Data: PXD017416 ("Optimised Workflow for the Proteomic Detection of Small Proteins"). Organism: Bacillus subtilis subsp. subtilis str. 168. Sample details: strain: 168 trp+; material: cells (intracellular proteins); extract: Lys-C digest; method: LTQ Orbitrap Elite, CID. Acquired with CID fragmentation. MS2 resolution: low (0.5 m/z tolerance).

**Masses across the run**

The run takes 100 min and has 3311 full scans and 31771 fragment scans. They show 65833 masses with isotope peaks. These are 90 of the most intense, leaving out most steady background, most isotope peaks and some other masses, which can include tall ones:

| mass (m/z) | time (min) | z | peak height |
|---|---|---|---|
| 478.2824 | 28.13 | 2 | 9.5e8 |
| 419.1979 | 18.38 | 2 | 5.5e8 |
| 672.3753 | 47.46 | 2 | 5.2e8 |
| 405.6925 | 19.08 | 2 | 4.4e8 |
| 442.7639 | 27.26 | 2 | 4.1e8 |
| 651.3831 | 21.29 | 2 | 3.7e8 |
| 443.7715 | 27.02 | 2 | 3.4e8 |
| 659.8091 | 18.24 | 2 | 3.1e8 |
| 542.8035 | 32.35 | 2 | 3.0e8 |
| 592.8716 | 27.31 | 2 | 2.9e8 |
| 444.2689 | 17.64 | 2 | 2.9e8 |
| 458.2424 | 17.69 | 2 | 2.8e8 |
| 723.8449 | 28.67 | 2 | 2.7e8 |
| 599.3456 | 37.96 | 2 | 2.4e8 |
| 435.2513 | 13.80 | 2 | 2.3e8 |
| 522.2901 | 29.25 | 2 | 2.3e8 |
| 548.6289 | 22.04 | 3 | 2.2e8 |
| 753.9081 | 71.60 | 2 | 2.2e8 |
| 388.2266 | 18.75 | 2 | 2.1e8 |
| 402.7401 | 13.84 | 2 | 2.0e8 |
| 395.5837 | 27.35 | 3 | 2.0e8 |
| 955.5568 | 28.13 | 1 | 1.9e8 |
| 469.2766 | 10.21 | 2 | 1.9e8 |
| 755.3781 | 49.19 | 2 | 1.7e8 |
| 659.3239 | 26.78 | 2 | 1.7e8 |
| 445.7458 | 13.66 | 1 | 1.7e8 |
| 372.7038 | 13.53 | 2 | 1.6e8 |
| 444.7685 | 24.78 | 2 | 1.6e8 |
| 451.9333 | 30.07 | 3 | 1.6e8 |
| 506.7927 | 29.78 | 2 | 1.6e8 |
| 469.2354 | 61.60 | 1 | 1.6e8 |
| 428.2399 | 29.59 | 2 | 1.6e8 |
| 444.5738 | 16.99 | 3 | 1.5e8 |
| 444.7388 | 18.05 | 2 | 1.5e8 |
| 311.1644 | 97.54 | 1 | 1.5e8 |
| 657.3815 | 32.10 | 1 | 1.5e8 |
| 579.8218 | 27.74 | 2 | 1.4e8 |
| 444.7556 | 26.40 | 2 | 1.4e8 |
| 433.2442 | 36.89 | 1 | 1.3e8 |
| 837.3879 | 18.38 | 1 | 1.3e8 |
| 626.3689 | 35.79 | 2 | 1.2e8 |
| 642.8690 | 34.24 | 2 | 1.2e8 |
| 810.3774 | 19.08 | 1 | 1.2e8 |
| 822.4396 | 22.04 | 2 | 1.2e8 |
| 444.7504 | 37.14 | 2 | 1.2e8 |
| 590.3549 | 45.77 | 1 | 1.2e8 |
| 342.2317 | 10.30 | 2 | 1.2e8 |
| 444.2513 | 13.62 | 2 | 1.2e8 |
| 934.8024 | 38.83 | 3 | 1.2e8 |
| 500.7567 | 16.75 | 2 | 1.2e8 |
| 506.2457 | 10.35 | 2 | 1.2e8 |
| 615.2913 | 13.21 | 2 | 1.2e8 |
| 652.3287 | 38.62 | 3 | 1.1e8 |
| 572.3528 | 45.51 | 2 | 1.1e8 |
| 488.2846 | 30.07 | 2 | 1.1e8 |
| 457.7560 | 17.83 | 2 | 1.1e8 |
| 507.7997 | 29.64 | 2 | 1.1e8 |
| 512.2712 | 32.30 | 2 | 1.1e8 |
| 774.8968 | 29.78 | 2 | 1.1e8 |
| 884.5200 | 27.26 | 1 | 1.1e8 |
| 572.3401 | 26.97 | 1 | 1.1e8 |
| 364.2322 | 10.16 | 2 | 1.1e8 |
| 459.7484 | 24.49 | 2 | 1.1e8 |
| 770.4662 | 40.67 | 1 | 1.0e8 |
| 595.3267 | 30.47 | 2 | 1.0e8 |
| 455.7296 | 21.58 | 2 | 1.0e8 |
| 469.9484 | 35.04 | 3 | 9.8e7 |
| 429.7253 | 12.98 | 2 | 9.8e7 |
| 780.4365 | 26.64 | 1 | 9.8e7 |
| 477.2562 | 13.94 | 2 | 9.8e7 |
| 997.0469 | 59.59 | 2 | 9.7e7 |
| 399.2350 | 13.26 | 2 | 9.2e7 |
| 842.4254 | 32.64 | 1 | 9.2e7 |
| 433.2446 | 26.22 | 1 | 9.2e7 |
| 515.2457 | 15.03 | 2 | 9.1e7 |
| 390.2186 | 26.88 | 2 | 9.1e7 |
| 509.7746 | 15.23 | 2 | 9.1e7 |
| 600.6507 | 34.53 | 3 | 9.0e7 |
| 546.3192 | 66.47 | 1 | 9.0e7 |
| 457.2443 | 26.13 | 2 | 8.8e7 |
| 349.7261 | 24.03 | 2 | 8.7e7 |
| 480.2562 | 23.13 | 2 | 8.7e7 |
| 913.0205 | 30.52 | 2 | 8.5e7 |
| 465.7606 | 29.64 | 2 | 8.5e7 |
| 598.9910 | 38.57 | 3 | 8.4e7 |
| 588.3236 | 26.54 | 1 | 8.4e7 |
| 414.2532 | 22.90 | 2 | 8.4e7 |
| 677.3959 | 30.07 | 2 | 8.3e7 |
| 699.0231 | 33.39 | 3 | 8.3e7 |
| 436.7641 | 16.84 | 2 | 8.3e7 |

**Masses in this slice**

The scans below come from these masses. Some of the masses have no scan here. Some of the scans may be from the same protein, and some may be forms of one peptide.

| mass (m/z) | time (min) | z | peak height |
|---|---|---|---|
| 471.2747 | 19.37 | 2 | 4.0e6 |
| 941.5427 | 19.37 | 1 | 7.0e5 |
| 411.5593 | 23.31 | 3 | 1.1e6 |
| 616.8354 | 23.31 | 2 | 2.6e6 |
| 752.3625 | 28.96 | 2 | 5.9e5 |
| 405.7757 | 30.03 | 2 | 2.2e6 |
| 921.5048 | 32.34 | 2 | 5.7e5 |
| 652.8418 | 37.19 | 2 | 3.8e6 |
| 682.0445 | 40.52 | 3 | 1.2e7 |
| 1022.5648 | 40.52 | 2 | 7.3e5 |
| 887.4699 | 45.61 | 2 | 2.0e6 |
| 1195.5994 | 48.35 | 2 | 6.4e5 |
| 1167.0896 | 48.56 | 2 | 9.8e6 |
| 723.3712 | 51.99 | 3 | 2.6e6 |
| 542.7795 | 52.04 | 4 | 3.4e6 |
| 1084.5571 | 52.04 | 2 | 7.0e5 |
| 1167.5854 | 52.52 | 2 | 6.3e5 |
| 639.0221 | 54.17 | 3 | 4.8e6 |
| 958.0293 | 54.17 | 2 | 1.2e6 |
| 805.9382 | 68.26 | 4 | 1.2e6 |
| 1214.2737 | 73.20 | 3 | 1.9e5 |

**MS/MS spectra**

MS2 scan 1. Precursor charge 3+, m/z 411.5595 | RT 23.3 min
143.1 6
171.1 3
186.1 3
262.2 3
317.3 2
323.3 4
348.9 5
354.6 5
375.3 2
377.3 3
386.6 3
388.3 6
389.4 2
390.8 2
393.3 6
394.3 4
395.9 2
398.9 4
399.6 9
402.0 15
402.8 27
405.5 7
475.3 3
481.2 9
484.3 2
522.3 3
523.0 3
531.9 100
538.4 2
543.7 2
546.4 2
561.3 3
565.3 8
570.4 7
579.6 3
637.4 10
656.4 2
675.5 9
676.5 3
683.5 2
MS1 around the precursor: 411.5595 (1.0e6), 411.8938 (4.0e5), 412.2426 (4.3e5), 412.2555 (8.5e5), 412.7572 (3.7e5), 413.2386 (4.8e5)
Assigned peaks: 171.1 [b2], 481.2 [y9++], 531.9 [y10++]
Peptide: GITGSTALFHTK
Estimated probability: 0.40
Also possible: none
Protein: Succinate--CoA ligase [ADP-forming] subunit alpha (sucD, P80865), if the peptide is right

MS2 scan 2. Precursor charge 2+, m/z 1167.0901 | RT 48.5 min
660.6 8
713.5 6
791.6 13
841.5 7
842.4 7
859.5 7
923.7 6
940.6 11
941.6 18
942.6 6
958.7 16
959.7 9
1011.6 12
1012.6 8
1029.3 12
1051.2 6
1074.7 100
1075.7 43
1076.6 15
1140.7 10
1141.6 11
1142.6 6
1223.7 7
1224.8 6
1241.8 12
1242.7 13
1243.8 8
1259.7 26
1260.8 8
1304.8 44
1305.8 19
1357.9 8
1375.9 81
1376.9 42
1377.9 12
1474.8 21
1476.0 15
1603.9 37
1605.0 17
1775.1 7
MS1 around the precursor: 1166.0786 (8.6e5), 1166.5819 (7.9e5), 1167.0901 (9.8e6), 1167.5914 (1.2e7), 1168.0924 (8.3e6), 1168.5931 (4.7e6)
Assigned peaks: 660.6 [y6], 713.5 [b7-NH3], 791.6 [y7], 841.5 [b8-H2O], 842.4 [b8-NH3], 859.5 [b8], 940.6 [b9-H2O], 941.6 [b9-NH3], 942.6 [b9-NH3 isotope], 958.7 [b9], 959.7 [b9 isotope], 1011.6 [b10-H2O], 1051.2 [y20-H2O++], 1074.7 [y10], 1075.7 [y10 isotope], 1140.7 [b11-H2O], 1141.6 [b11-NH3], 1142.6 [b11-NH3 isotope], 1241.8 [b12-H2O], 1242.7 [b12-NH3], 1243.8 [b12-NH3 isotope], 1259.7 [b12], 1260.8 [b12 isotope], 1304.8 [y12], 1305.8 [y12 isotope], 1357.9 [y13-H2O], 1375.9 [y13], 1376.9 [y13 isotope], 1474.8 [y14], 1476.0 [y14 isotope], 1603.9 [y15], 1605.0 [y15 isotope]
Peptide: TLNAC[+57.0215]GIEVAETPSVMGETLIK
Estimated probability: 0.90
Also possible: none
Protein: Succinate--CoA ligase [ADP-forming] subunit alpha (sucD, P80865)

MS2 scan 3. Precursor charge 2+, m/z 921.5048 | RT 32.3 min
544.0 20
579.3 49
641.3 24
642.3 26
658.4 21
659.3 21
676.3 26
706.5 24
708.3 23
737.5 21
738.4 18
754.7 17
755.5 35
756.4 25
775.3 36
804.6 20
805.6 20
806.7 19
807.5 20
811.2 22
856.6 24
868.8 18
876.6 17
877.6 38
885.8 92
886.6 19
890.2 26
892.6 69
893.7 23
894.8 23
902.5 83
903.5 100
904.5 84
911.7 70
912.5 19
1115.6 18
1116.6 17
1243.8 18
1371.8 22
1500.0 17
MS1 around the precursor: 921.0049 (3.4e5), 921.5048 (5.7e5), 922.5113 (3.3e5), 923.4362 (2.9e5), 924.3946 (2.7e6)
Assigned peaks: nothing assigned
Peptide: unassigned

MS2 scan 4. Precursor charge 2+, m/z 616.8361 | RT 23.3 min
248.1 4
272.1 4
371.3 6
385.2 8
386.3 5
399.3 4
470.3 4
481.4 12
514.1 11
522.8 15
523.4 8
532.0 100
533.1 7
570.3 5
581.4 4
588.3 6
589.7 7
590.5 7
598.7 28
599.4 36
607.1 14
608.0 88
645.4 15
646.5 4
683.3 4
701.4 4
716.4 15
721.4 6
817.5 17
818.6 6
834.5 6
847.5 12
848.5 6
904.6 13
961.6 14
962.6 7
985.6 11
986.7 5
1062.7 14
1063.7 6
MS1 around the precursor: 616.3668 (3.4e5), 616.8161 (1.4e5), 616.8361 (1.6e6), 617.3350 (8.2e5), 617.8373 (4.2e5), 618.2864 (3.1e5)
Assigned peaks: 248.1 [y2], 272.1 [b3], 385.2 [y3], 481.4 [y9++], 522.8 [y10-H2O++], 532.0 [y10++], 570.3 [b7-H2O], 588.3 [b7], 608.0 [p-H2O++], 645.4 [y5], 646.5 [y5 isotope], 701.4 [b8], 716.4 [y6], 817.5 [y7], 818.6 [y7 isotope], 848.5 [b9], 904.6 [y8], 961.6 [y9], 962.6 [y9 isotope], 985.6 [b10], 986.7 [b10 isotope], 1062.7 [y10], 1063.7 [y10 isotope]
Peptide: GITGSTALFHTK
Estimated probability: 0.99
Also possible: none
Protein: Succinate--CoA ligase [ADP-forming] subunit alpha (sucD, P80865)

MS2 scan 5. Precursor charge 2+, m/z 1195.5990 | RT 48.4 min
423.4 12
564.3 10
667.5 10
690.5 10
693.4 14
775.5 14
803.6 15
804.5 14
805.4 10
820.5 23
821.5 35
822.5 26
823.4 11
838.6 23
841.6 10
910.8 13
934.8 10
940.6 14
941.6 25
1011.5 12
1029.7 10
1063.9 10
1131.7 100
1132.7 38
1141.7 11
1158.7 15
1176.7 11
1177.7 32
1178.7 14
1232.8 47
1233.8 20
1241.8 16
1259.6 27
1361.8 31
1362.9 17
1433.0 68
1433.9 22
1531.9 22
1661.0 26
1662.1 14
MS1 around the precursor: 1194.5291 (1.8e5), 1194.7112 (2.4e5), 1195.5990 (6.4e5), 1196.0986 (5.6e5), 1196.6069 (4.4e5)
Assigned peaks: 841.6 [b8-H2O], 940.6 [b9-H2O], 941.6 [b9-NH3], 1011.5 [b10-H2O], 1029.7 [b10], 1131.7 [y10], 1132.7 [y10 isotope], 1141.7 [b11-NH3], 1158.7 [b11], 1232.8 [y11], 1233.8 [y11 isotope], 1259.6 [b12], 1361.8 [y12], 1362.9 [y12 isotope], 1433.0 [y13], 1433.9 [y13 isotope], 1531.9 [y14], 1661.0 [y15], 1662.1 [y15 isotope]
Peptide: TLNAC[+57.0215]GIEVAETPSVM[+57.0215]GETLIK
Estimated probability: 0.30
Also possible: TLNAC[+57.0215]GIEVAETPSVMGE[+57.0215]TLIK, probability 0.05
Protein: Succinate--CoA ligase [ADP-forming] subunit alpha (sucD, P80865), if the peptide is right

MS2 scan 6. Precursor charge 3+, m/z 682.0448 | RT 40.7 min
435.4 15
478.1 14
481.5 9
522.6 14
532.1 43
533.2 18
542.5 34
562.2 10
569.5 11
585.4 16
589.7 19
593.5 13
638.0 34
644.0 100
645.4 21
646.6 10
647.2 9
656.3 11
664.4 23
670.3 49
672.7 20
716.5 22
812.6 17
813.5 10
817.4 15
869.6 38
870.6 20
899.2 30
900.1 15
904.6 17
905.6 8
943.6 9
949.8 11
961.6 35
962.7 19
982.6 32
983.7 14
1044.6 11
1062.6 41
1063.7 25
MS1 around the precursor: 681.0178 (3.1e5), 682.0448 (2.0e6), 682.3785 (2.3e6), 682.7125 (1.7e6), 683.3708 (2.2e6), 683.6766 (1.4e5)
Against scan 4, this peptide measures about 811.45 Da heavier. Shared peaks include that scan's y5, y6, y8, y9, y9++, y10 and y10++.
Assigned peaks: 435.4 [b8++], 481.5 [y9++], 532.1 [y10++], 542.5 [b10++], 585.4 [b5], 644.0 [y18+++], 645.4 [y5], 646.6 [y5 isotope], 716.5 [y6], 812.6 [b7], 813.5 [b7 isotope], 869.6 [b8], 870.6 [b8 isotope], 899.2 [b17++], 904.6 [y8], 905.6 [y8 isotope], 949.8 [b18++], 961.6 [y9], 962.7 [y9 isotope], 982.6 [b9], 983.7 [b9 isotope], 1044.6 [y10-H2O], 1062.6 [y10], 1063.7 [y10 isotope]
Peptide: DTRVIVQGITGSTALFHTK
Estimated probability: 0.99
Also possible: none
Protein: Succinate--CoA ligase [ADP-forming] subunit alpha (sucD, P80865)

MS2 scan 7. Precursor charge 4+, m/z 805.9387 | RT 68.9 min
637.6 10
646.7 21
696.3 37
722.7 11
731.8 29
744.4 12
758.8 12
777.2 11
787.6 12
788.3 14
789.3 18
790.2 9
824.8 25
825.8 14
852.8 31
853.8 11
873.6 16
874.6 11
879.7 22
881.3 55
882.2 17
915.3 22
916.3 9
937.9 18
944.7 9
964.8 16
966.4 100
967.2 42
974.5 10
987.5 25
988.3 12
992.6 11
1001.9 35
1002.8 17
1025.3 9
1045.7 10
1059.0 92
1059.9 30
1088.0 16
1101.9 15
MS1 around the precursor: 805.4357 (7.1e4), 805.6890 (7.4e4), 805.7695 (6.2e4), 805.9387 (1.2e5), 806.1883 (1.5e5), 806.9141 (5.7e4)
Assigned peaks: nothing assigned
Peptide: unidentified

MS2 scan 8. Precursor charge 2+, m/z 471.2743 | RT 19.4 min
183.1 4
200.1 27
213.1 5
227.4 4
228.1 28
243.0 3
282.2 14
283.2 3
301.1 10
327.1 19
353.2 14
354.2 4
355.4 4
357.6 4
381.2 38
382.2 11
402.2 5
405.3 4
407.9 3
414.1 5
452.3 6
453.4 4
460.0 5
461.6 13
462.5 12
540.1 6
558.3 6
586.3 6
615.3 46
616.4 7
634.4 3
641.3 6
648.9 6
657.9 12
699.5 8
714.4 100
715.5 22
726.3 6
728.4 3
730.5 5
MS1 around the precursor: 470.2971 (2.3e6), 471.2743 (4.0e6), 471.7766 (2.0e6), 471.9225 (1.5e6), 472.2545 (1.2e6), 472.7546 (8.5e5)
Assigned peaks: 200.1 [a2], 228.1 [b2], 301.1 [y3], 327.1 [b3], 402.2 [y4], 558.3 [y6], 615.3 [y7], 616.4 [y7 isotope], 641.3 [b7], 714.4 [y8], 715.5 [y8 isotope]
Peptide: NIVGGVTPGK
Estimated probability: 0.99
Also possible: none
Protein: Succinate--CoA ligase [ADP-forming] subunit alpha (sucD, P80865)

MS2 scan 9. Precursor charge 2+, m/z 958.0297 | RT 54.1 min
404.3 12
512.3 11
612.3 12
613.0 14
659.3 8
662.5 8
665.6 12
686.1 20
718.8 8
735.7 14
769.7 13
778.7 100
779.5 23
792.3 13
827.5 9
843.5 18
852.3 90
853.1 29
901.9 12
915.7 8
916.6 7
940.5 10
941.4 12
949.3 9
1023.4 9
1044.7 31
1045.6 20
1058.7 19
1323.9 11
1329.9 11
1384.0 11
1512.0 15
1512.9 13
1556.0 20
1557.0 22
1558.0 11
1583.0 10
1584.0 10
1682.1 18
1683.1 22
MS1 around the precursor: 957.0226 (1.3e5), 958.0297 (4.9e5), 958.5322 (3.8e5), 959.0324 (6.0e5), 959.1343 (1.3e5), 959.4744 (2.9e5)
Assigned peaks: 404.3 [y4], 665.6 [y12++], 769.7 [y14-H2O++], 778.7 [y14++], 792.3 [b14++], 852.3 [y15++], 901.9 [y16++], 915.7 [y8], 949.3 [p-H2O++], 1044.7 [y9], 1045.6 [y9 isotope], 1329.9 [y12], 1512.0 [b13], 1512.9 [b13 isotope], 1556.0 [y14], 1557.0 [y14 isotope], 1583.0 [b14], 1584.0 [b14 isotope], 1682.1 [b15], 1683.1 [b15 isotope]
Peptide: IVFPEGLDERILEAVSK
Estimated probability: 0.99
Also possible: none
Protein: Phosphate acetyltransferase (pta, P39646)

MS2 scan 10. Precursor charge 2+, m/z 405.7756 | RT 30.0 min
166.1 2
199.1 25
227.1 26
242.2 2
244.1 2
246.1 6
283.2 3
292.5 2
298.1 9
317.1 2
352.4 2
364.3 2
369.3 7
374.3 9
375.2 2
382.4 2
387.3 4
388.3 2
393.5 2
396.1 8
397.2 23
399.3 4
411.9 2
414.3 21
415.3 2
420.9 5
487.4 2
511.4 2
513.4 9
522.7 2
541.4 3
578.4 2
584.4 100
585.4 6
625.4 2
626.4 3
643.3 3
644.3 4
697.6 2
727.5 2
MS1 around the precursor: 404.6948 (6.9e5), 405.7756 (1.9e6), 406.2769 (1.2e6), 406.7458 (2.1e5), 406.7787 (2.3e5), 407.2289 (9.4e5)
Assigned peaks: 199.1 [a2], 227.1 [b2], 242.2 [y2-H2O], 298.1 [b3], 317.1 [y3], 414.3 [y4], 415.3 [y4 isotope], 513.4 [y5], 584.4 [y6], 585.4 [y6 isotope]
Peptide: IIAVPGKL
Estimated probability: 0.99
Also possible: none
Protein: Leucine--tRNA ligase (leuS, P36430)

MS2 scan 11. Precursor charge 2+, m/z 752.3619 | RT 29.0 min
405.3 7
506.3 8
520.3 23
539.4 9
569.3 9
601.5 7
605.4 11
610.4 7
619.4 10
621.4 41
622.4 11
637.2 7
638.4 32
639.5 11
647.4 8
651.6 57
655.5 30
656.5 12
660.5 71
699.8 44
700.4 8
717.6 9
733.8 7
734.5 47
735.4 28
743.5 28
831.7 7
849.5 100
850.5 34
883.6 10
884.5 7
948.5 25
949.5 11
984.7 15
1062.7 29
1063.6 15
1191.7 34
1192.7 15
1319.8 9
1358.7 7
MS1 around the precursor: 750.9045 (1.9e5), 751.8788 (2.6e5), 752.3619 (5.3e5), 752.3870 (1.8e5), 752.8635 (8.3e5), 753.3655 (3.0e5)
Assigned peaks: 405.3 [y3], 520.3 [y4], 539.4 [b5-NH3], 621.4 [y5], 622.4 [y5 isotope], 651.6 [y11-H2O++], 655.5 [b6], 656.5 [b6 isotope], 660.5 [y11++], 734.5 [y6], 735.4 [y6 isotope], 743.5 [p-H2O++], 831.7 [y7-H2O], 849.5 [y7], 850.5 [y7 isotope], 883.6 [b8], 884.5 [b8 isotope], 948.5 [y8], 949.5 [y8 isotope], 984.7 [b9], 1062.7 [y9], 1063.6 [y9 isotope], 1191.7 [y10], 1192.7 [y10 isotope], 1319.8 [y11]
Peptide: ALQENVDLTDEEK
Estimated probability: 0.99
Also possible: none
Protein: Cytidylate kinase (cmk, P38493)

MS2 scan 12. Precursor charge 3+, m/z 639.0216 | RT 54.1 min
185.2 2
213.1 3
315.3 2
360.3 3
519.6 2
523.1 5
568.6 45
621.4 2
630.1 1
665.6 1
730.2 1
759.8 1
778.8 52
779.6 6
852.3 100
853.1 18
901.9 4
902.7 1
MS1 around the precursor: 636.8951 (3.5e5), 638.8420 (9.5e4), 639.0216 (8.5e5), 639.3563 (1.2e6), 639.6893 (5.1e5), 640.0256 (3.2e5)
Same neutral mass as scan 9, at another charge and at about the same time. Recurring here: that scan's y14++, y15++ and y16++.
Assigned peaks: 213.1 [b2], 360.3 [b3], 519.6 [y14+++], 523.1 [y9++], 568.6 [y15+++], 778.8 [y14++], 852.3 [y15++], 901.9 [y16++]
Peptide: IVFPEGLDERILEAVSK
Estimated probability: 0.90
Also possible: none
Protein: Phosphate acetyltransferase (pta, P39646)

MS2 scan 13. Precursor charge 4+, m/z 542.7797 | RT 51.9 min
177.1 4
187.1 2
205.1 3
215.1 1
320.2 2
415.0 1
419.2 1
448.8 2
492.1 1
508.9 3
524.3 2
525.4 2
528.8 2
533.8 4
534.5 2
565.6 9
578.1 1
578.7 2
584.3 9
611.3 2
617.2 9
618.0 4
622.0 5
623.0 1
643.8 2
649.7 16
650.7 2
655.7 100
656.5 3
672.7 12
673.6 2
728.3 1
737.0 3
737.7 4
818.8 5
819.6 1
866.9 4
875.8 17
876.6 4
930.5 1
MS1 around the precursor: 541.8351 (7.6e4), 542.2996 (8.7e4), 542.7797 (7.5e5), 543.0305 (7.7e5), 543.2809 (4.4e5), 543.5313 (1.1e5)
Assigned peaks: 177.1 [a2], 205.1 [b2], 320.2 [b3], 448.8 [y11+++], 508.9 [y8++], 565.6 [y9++], 584.3 [y14+++], 617.2 [y15+++], 622.0 [y10++], 649.7 [y16-H2O+++ or y16-NH3+++], 655.7 [y16+++], 672.7 [y11++], 737.0 [y12++], 818.8 [y13++], 875.8 [y14++ or b15++]
Peptide: GFDVNYETLIEEIARRDK
Estimated probability: 0.99
Also possible: none
Protein: Cytidylate kinase (cmk, P38493)

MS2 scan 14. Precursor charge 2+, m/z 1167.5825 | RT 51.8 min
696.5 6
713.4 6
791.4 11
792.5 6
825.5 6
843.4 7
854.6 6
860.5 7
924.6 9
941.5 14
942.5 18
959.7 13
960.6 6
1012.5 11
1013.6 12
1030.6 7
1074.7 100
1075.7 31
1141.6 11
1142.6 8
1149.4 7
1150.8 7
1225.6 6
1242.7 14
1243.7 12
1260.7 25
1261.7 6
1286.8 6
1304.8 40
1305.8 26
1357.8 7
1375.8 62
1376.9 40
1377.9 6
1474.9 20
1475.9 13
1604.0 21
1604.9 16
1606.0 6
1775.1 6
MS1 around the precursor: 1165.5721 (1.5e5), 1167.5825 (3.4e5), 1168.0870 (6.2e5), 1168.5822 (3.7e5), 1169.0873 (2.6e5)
Relative to scan 2, this peptide measures about 0.98 Da heavier. Recurring here: scan 2's y7, y10, y12, y13, y14 and y15.
Assigned peaks: 713.4 [b7-H2O], 791.4 [y7], 792.5 [y7 isotope], 843.4 [b8-NH3], 860.5 [b8], 941.5 [b9-H2O], 942.5 [b9-NH3], 959.7 [y9-H2O or b9], 1012.5 [b10-H2O], 1013.6 [b10-NH3], 1030.6 [b10], 1074.7 [y10], 1075.7 [y10 isotope], 1141.6 [b11-H2O], 1242.7 [b12-H2O], 1260.7 [b12], 1261.7 [b12 isotope], 1286.8 [y12-H2O], 1304.8 [y12], 1305.8 [y12 isotope], 1375.8 [y13], 1376.9 [y13 isotope], 1474.9 [y14], 1475.9 [y14 isotope], 1604.0 [y15], 1604.9 [y15 isotope]
Peptide: TLN[+0.9840]AC[+57.0215]GIEVAETPSVMGETLIK
Estimated probability: 0.75
Also possible: none
Protein: Succinate--CoA ligase [ADP-forming] subunit alpha (sucD, P80865), if the peptide is right

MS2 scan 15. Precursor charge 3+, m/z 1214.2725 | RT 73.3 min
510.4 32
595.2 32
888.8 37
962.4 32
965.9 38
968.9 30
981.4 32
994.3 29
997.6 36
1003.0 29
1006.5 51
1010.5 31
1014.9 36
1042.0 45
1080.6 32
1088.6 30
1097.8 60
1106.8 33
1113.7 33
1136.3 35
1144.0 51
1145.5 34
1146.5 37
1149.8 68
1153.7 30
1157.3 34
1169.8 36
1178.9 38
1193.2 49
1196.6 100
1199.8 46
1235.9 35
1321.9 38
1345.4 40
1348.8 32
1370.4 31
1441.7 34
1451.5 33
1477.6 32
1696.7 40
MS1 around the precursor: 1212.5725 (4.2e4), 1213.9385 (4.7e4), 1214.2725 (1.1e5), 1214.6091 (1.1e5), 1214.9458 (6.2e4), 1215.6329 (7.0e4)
Assigned peaks: nothing assigned
Peptide: unknown

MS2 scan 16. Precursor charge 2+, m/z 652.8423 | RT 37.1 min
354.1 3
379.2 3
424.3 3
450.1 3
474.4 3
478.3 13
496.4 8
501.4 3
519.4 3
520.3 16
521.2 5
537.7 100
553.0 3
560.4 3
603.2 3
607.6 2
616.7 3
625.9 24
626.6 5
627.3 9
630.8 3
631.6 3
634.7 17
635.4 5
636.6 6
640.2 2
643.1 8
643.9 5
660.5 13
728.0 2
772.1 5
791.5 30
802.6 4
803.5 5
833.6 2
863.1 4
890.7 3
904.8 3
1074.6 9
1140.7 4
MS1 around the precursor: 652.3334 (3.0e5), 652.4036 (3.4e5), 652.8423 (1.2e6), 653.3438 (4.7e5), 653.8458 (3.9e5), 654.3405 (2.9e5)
Relative to scan 2, the neutral mass is about 1028.50 Da lighter. Shared peaks include scan 2's y6, y7 and y10.
Assigned peaks: 474.4 [y4], 496.4 [b5-H2O], 537.7 [y10++], 627.3 [b6-H2O], 660.5 [y6], 791.5 [y7], 890.7 [y8], 1074.6 [y10], 1140.7 [b11-H2O]
Peptide: ETPSVMGETLIK
Estimated probability: 0.99
Also possible: none
Protein: Succinate--CoA ligase [ADP-forming] subunit alpha (sucD, P80865)

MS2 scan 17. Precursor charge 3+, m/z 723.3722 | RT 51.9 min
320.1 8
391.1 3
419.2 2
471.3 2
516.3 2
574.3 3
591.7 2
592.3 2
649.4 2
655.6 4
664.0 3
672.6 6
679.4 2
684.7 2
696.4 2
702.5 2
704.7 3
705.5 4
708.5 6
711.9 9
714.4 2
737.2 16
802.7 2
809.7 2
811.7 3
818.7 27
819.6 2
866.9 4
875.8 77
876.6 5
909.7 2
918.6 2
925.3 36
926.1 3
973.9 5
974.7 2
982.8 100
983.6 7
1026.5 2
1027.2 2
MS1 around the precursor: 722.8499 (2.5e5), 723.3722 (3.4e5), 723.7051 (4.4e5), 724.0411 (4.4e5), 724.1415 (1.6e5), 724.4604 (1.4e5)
The same neutral mass as scan 13, at another charge and at about the same time. Shared peaks include that scan's b3, y11++, y12++, y13++ and y16+++.
Assigned peaks: 320.1 [b3], 419.2 [b4], 516.3 [b5-NH3], 574.3 [y4], 655.6 [y16+++], 672.6 [y11++], 696.4 [b6], 737.2 [y12++], 818.7 [y13++], 875.8 [y14++], 925.3 [y15++], 982.8 [y16++]
Peptide: GFDVNYETLIEEIARRDK
Estimated probability: 0.99
Also possible: none
Protein: Cytidylate kinase (cmk, P38493)

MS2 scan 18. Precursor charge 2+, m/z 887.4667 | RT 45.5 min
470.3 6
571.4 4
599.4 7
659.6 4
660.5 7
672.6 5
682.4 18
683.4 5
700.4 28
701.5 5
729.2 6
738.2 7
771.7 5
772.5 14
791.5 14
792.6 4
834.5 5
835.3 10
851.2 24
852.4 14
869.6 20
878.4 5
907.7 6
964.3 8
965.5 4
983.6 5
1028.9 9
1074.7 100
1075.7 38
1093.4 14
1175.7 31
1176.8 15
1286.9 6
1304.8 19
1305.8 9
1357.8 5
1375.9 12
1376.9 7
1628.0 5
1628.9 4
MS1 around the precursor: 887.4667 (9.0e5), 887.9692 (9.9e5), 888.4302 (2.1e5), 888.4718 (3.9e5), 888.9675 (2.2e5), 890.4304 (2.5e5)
Against scan 16, the neutral mass is about 469.25 Da heavier. The peaks in common include that scan's y6, y7 and y10.
Assigned peaks: 470.3 [b5], 571.4 [a6], 599.4 [b6], 660.5 [y6], 672.6 [a7], 682.4 [b7-H2O], 700.4 [b7], 701.5 [b7 isotope], 738.2 [y14++], 791.5 [y7], 792.6 [y7 isotope], 983.6 [b10], 1074.7 [y10], 1075.7 [y10 isotope], 1175.7 [y11], 1176.8 [y11 isotope], 1286.9 [y12-H2O], 1304.8 [y12], 1305.8 [y12 isotope], 1357.8 [y13-H2O], 1375.9 [y13], 1376.9 [y13 isotope], 1628.0 [b16], 1628.9 [b16 isotope]
Peptide: GIEVAETPSVMGETLIK
Estimated probability: 0.99
Also possible: none
Protein: Succinate--CoA ligase [ADP-forming] subunit alpha (sucD, P80865)

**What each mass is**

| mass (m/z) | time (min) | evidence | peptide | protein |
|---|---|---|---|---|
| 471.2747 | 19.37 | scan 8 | NIVGGVTPGK | sucD |
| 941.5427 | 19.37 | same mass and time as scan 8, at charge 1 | NIVGGVTPGK | sucD |
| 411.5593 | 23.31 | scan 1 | GITGSTALFHTK (only a guess) | sucD, if the peptide is right |
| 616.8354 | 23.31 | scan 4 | GITGSTALFHTK | sucD |
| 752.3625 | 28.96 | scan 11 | ALQENVDLTDEEK | cmk |
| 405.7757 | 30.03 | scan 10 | IIAVPGKL | leuS |
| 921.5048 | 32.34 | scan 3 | not assigned | - |
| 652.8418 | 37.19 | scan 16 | ETPSVMGETLIK | sucD |
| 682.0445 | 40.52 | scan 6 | DTRVIVQGITGSTALFHTK | sucD |
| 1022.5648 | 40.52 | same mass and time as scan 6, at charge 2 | DTRVIVQGITGSTALFHTK | sucD |
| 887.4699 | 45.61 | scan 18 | GIEVAETPSVMGETLIK | sucD |
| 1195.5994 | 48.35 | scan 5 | TLNAC[+57.0215]GIEVAETPSVM[+57.0215]GETLIK (only a guess) | sucD, if the peptide is right |
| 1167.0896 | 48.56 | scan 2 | TLNAC[+57.0215]GIEVAETPSVMGETLIK | sucD |
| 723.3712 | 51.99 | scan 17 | GFDVNYETLIEEIARRDK | cmk |
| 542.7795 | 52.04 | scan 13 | GFDVNYETLIEEIARRDK | cmk |
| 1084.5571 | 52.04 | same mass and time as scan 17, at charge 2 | GFDVNYETLIEEIARRDK | cmk |
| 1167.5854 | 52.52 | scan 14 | TLN[+0.9840]AC[+57.0215]GIEVAETPSVMGETLIK (uncertain) | sucD, if the peptide is right |
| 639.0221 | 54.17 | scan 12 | IVFPEGLDERILEAVSK | pta |
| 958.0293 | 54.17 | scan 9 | IVFPEGLDERILEAVSK | pta |
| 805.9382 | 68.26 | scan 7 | not assigned | - |
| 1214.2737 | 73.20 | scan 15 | not assigned | - |

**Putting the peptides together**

- Scans 2, 4, 6, 8, 16 and 18: 6 peptides of Succinate--CoA ligase [ADP-forming] subunit alpha (sucD, P80865). These scans cover residues 8-26, 34-43 and 265-286 of its 300 residues. Scans 1, 5 and 14 may belong here too.
- Scans 11, 13 and 17: 2 peptides of Cytidylate kinase (cmk, P38493). These scans cover residues 46-58 and 165-182 of its 224 residues.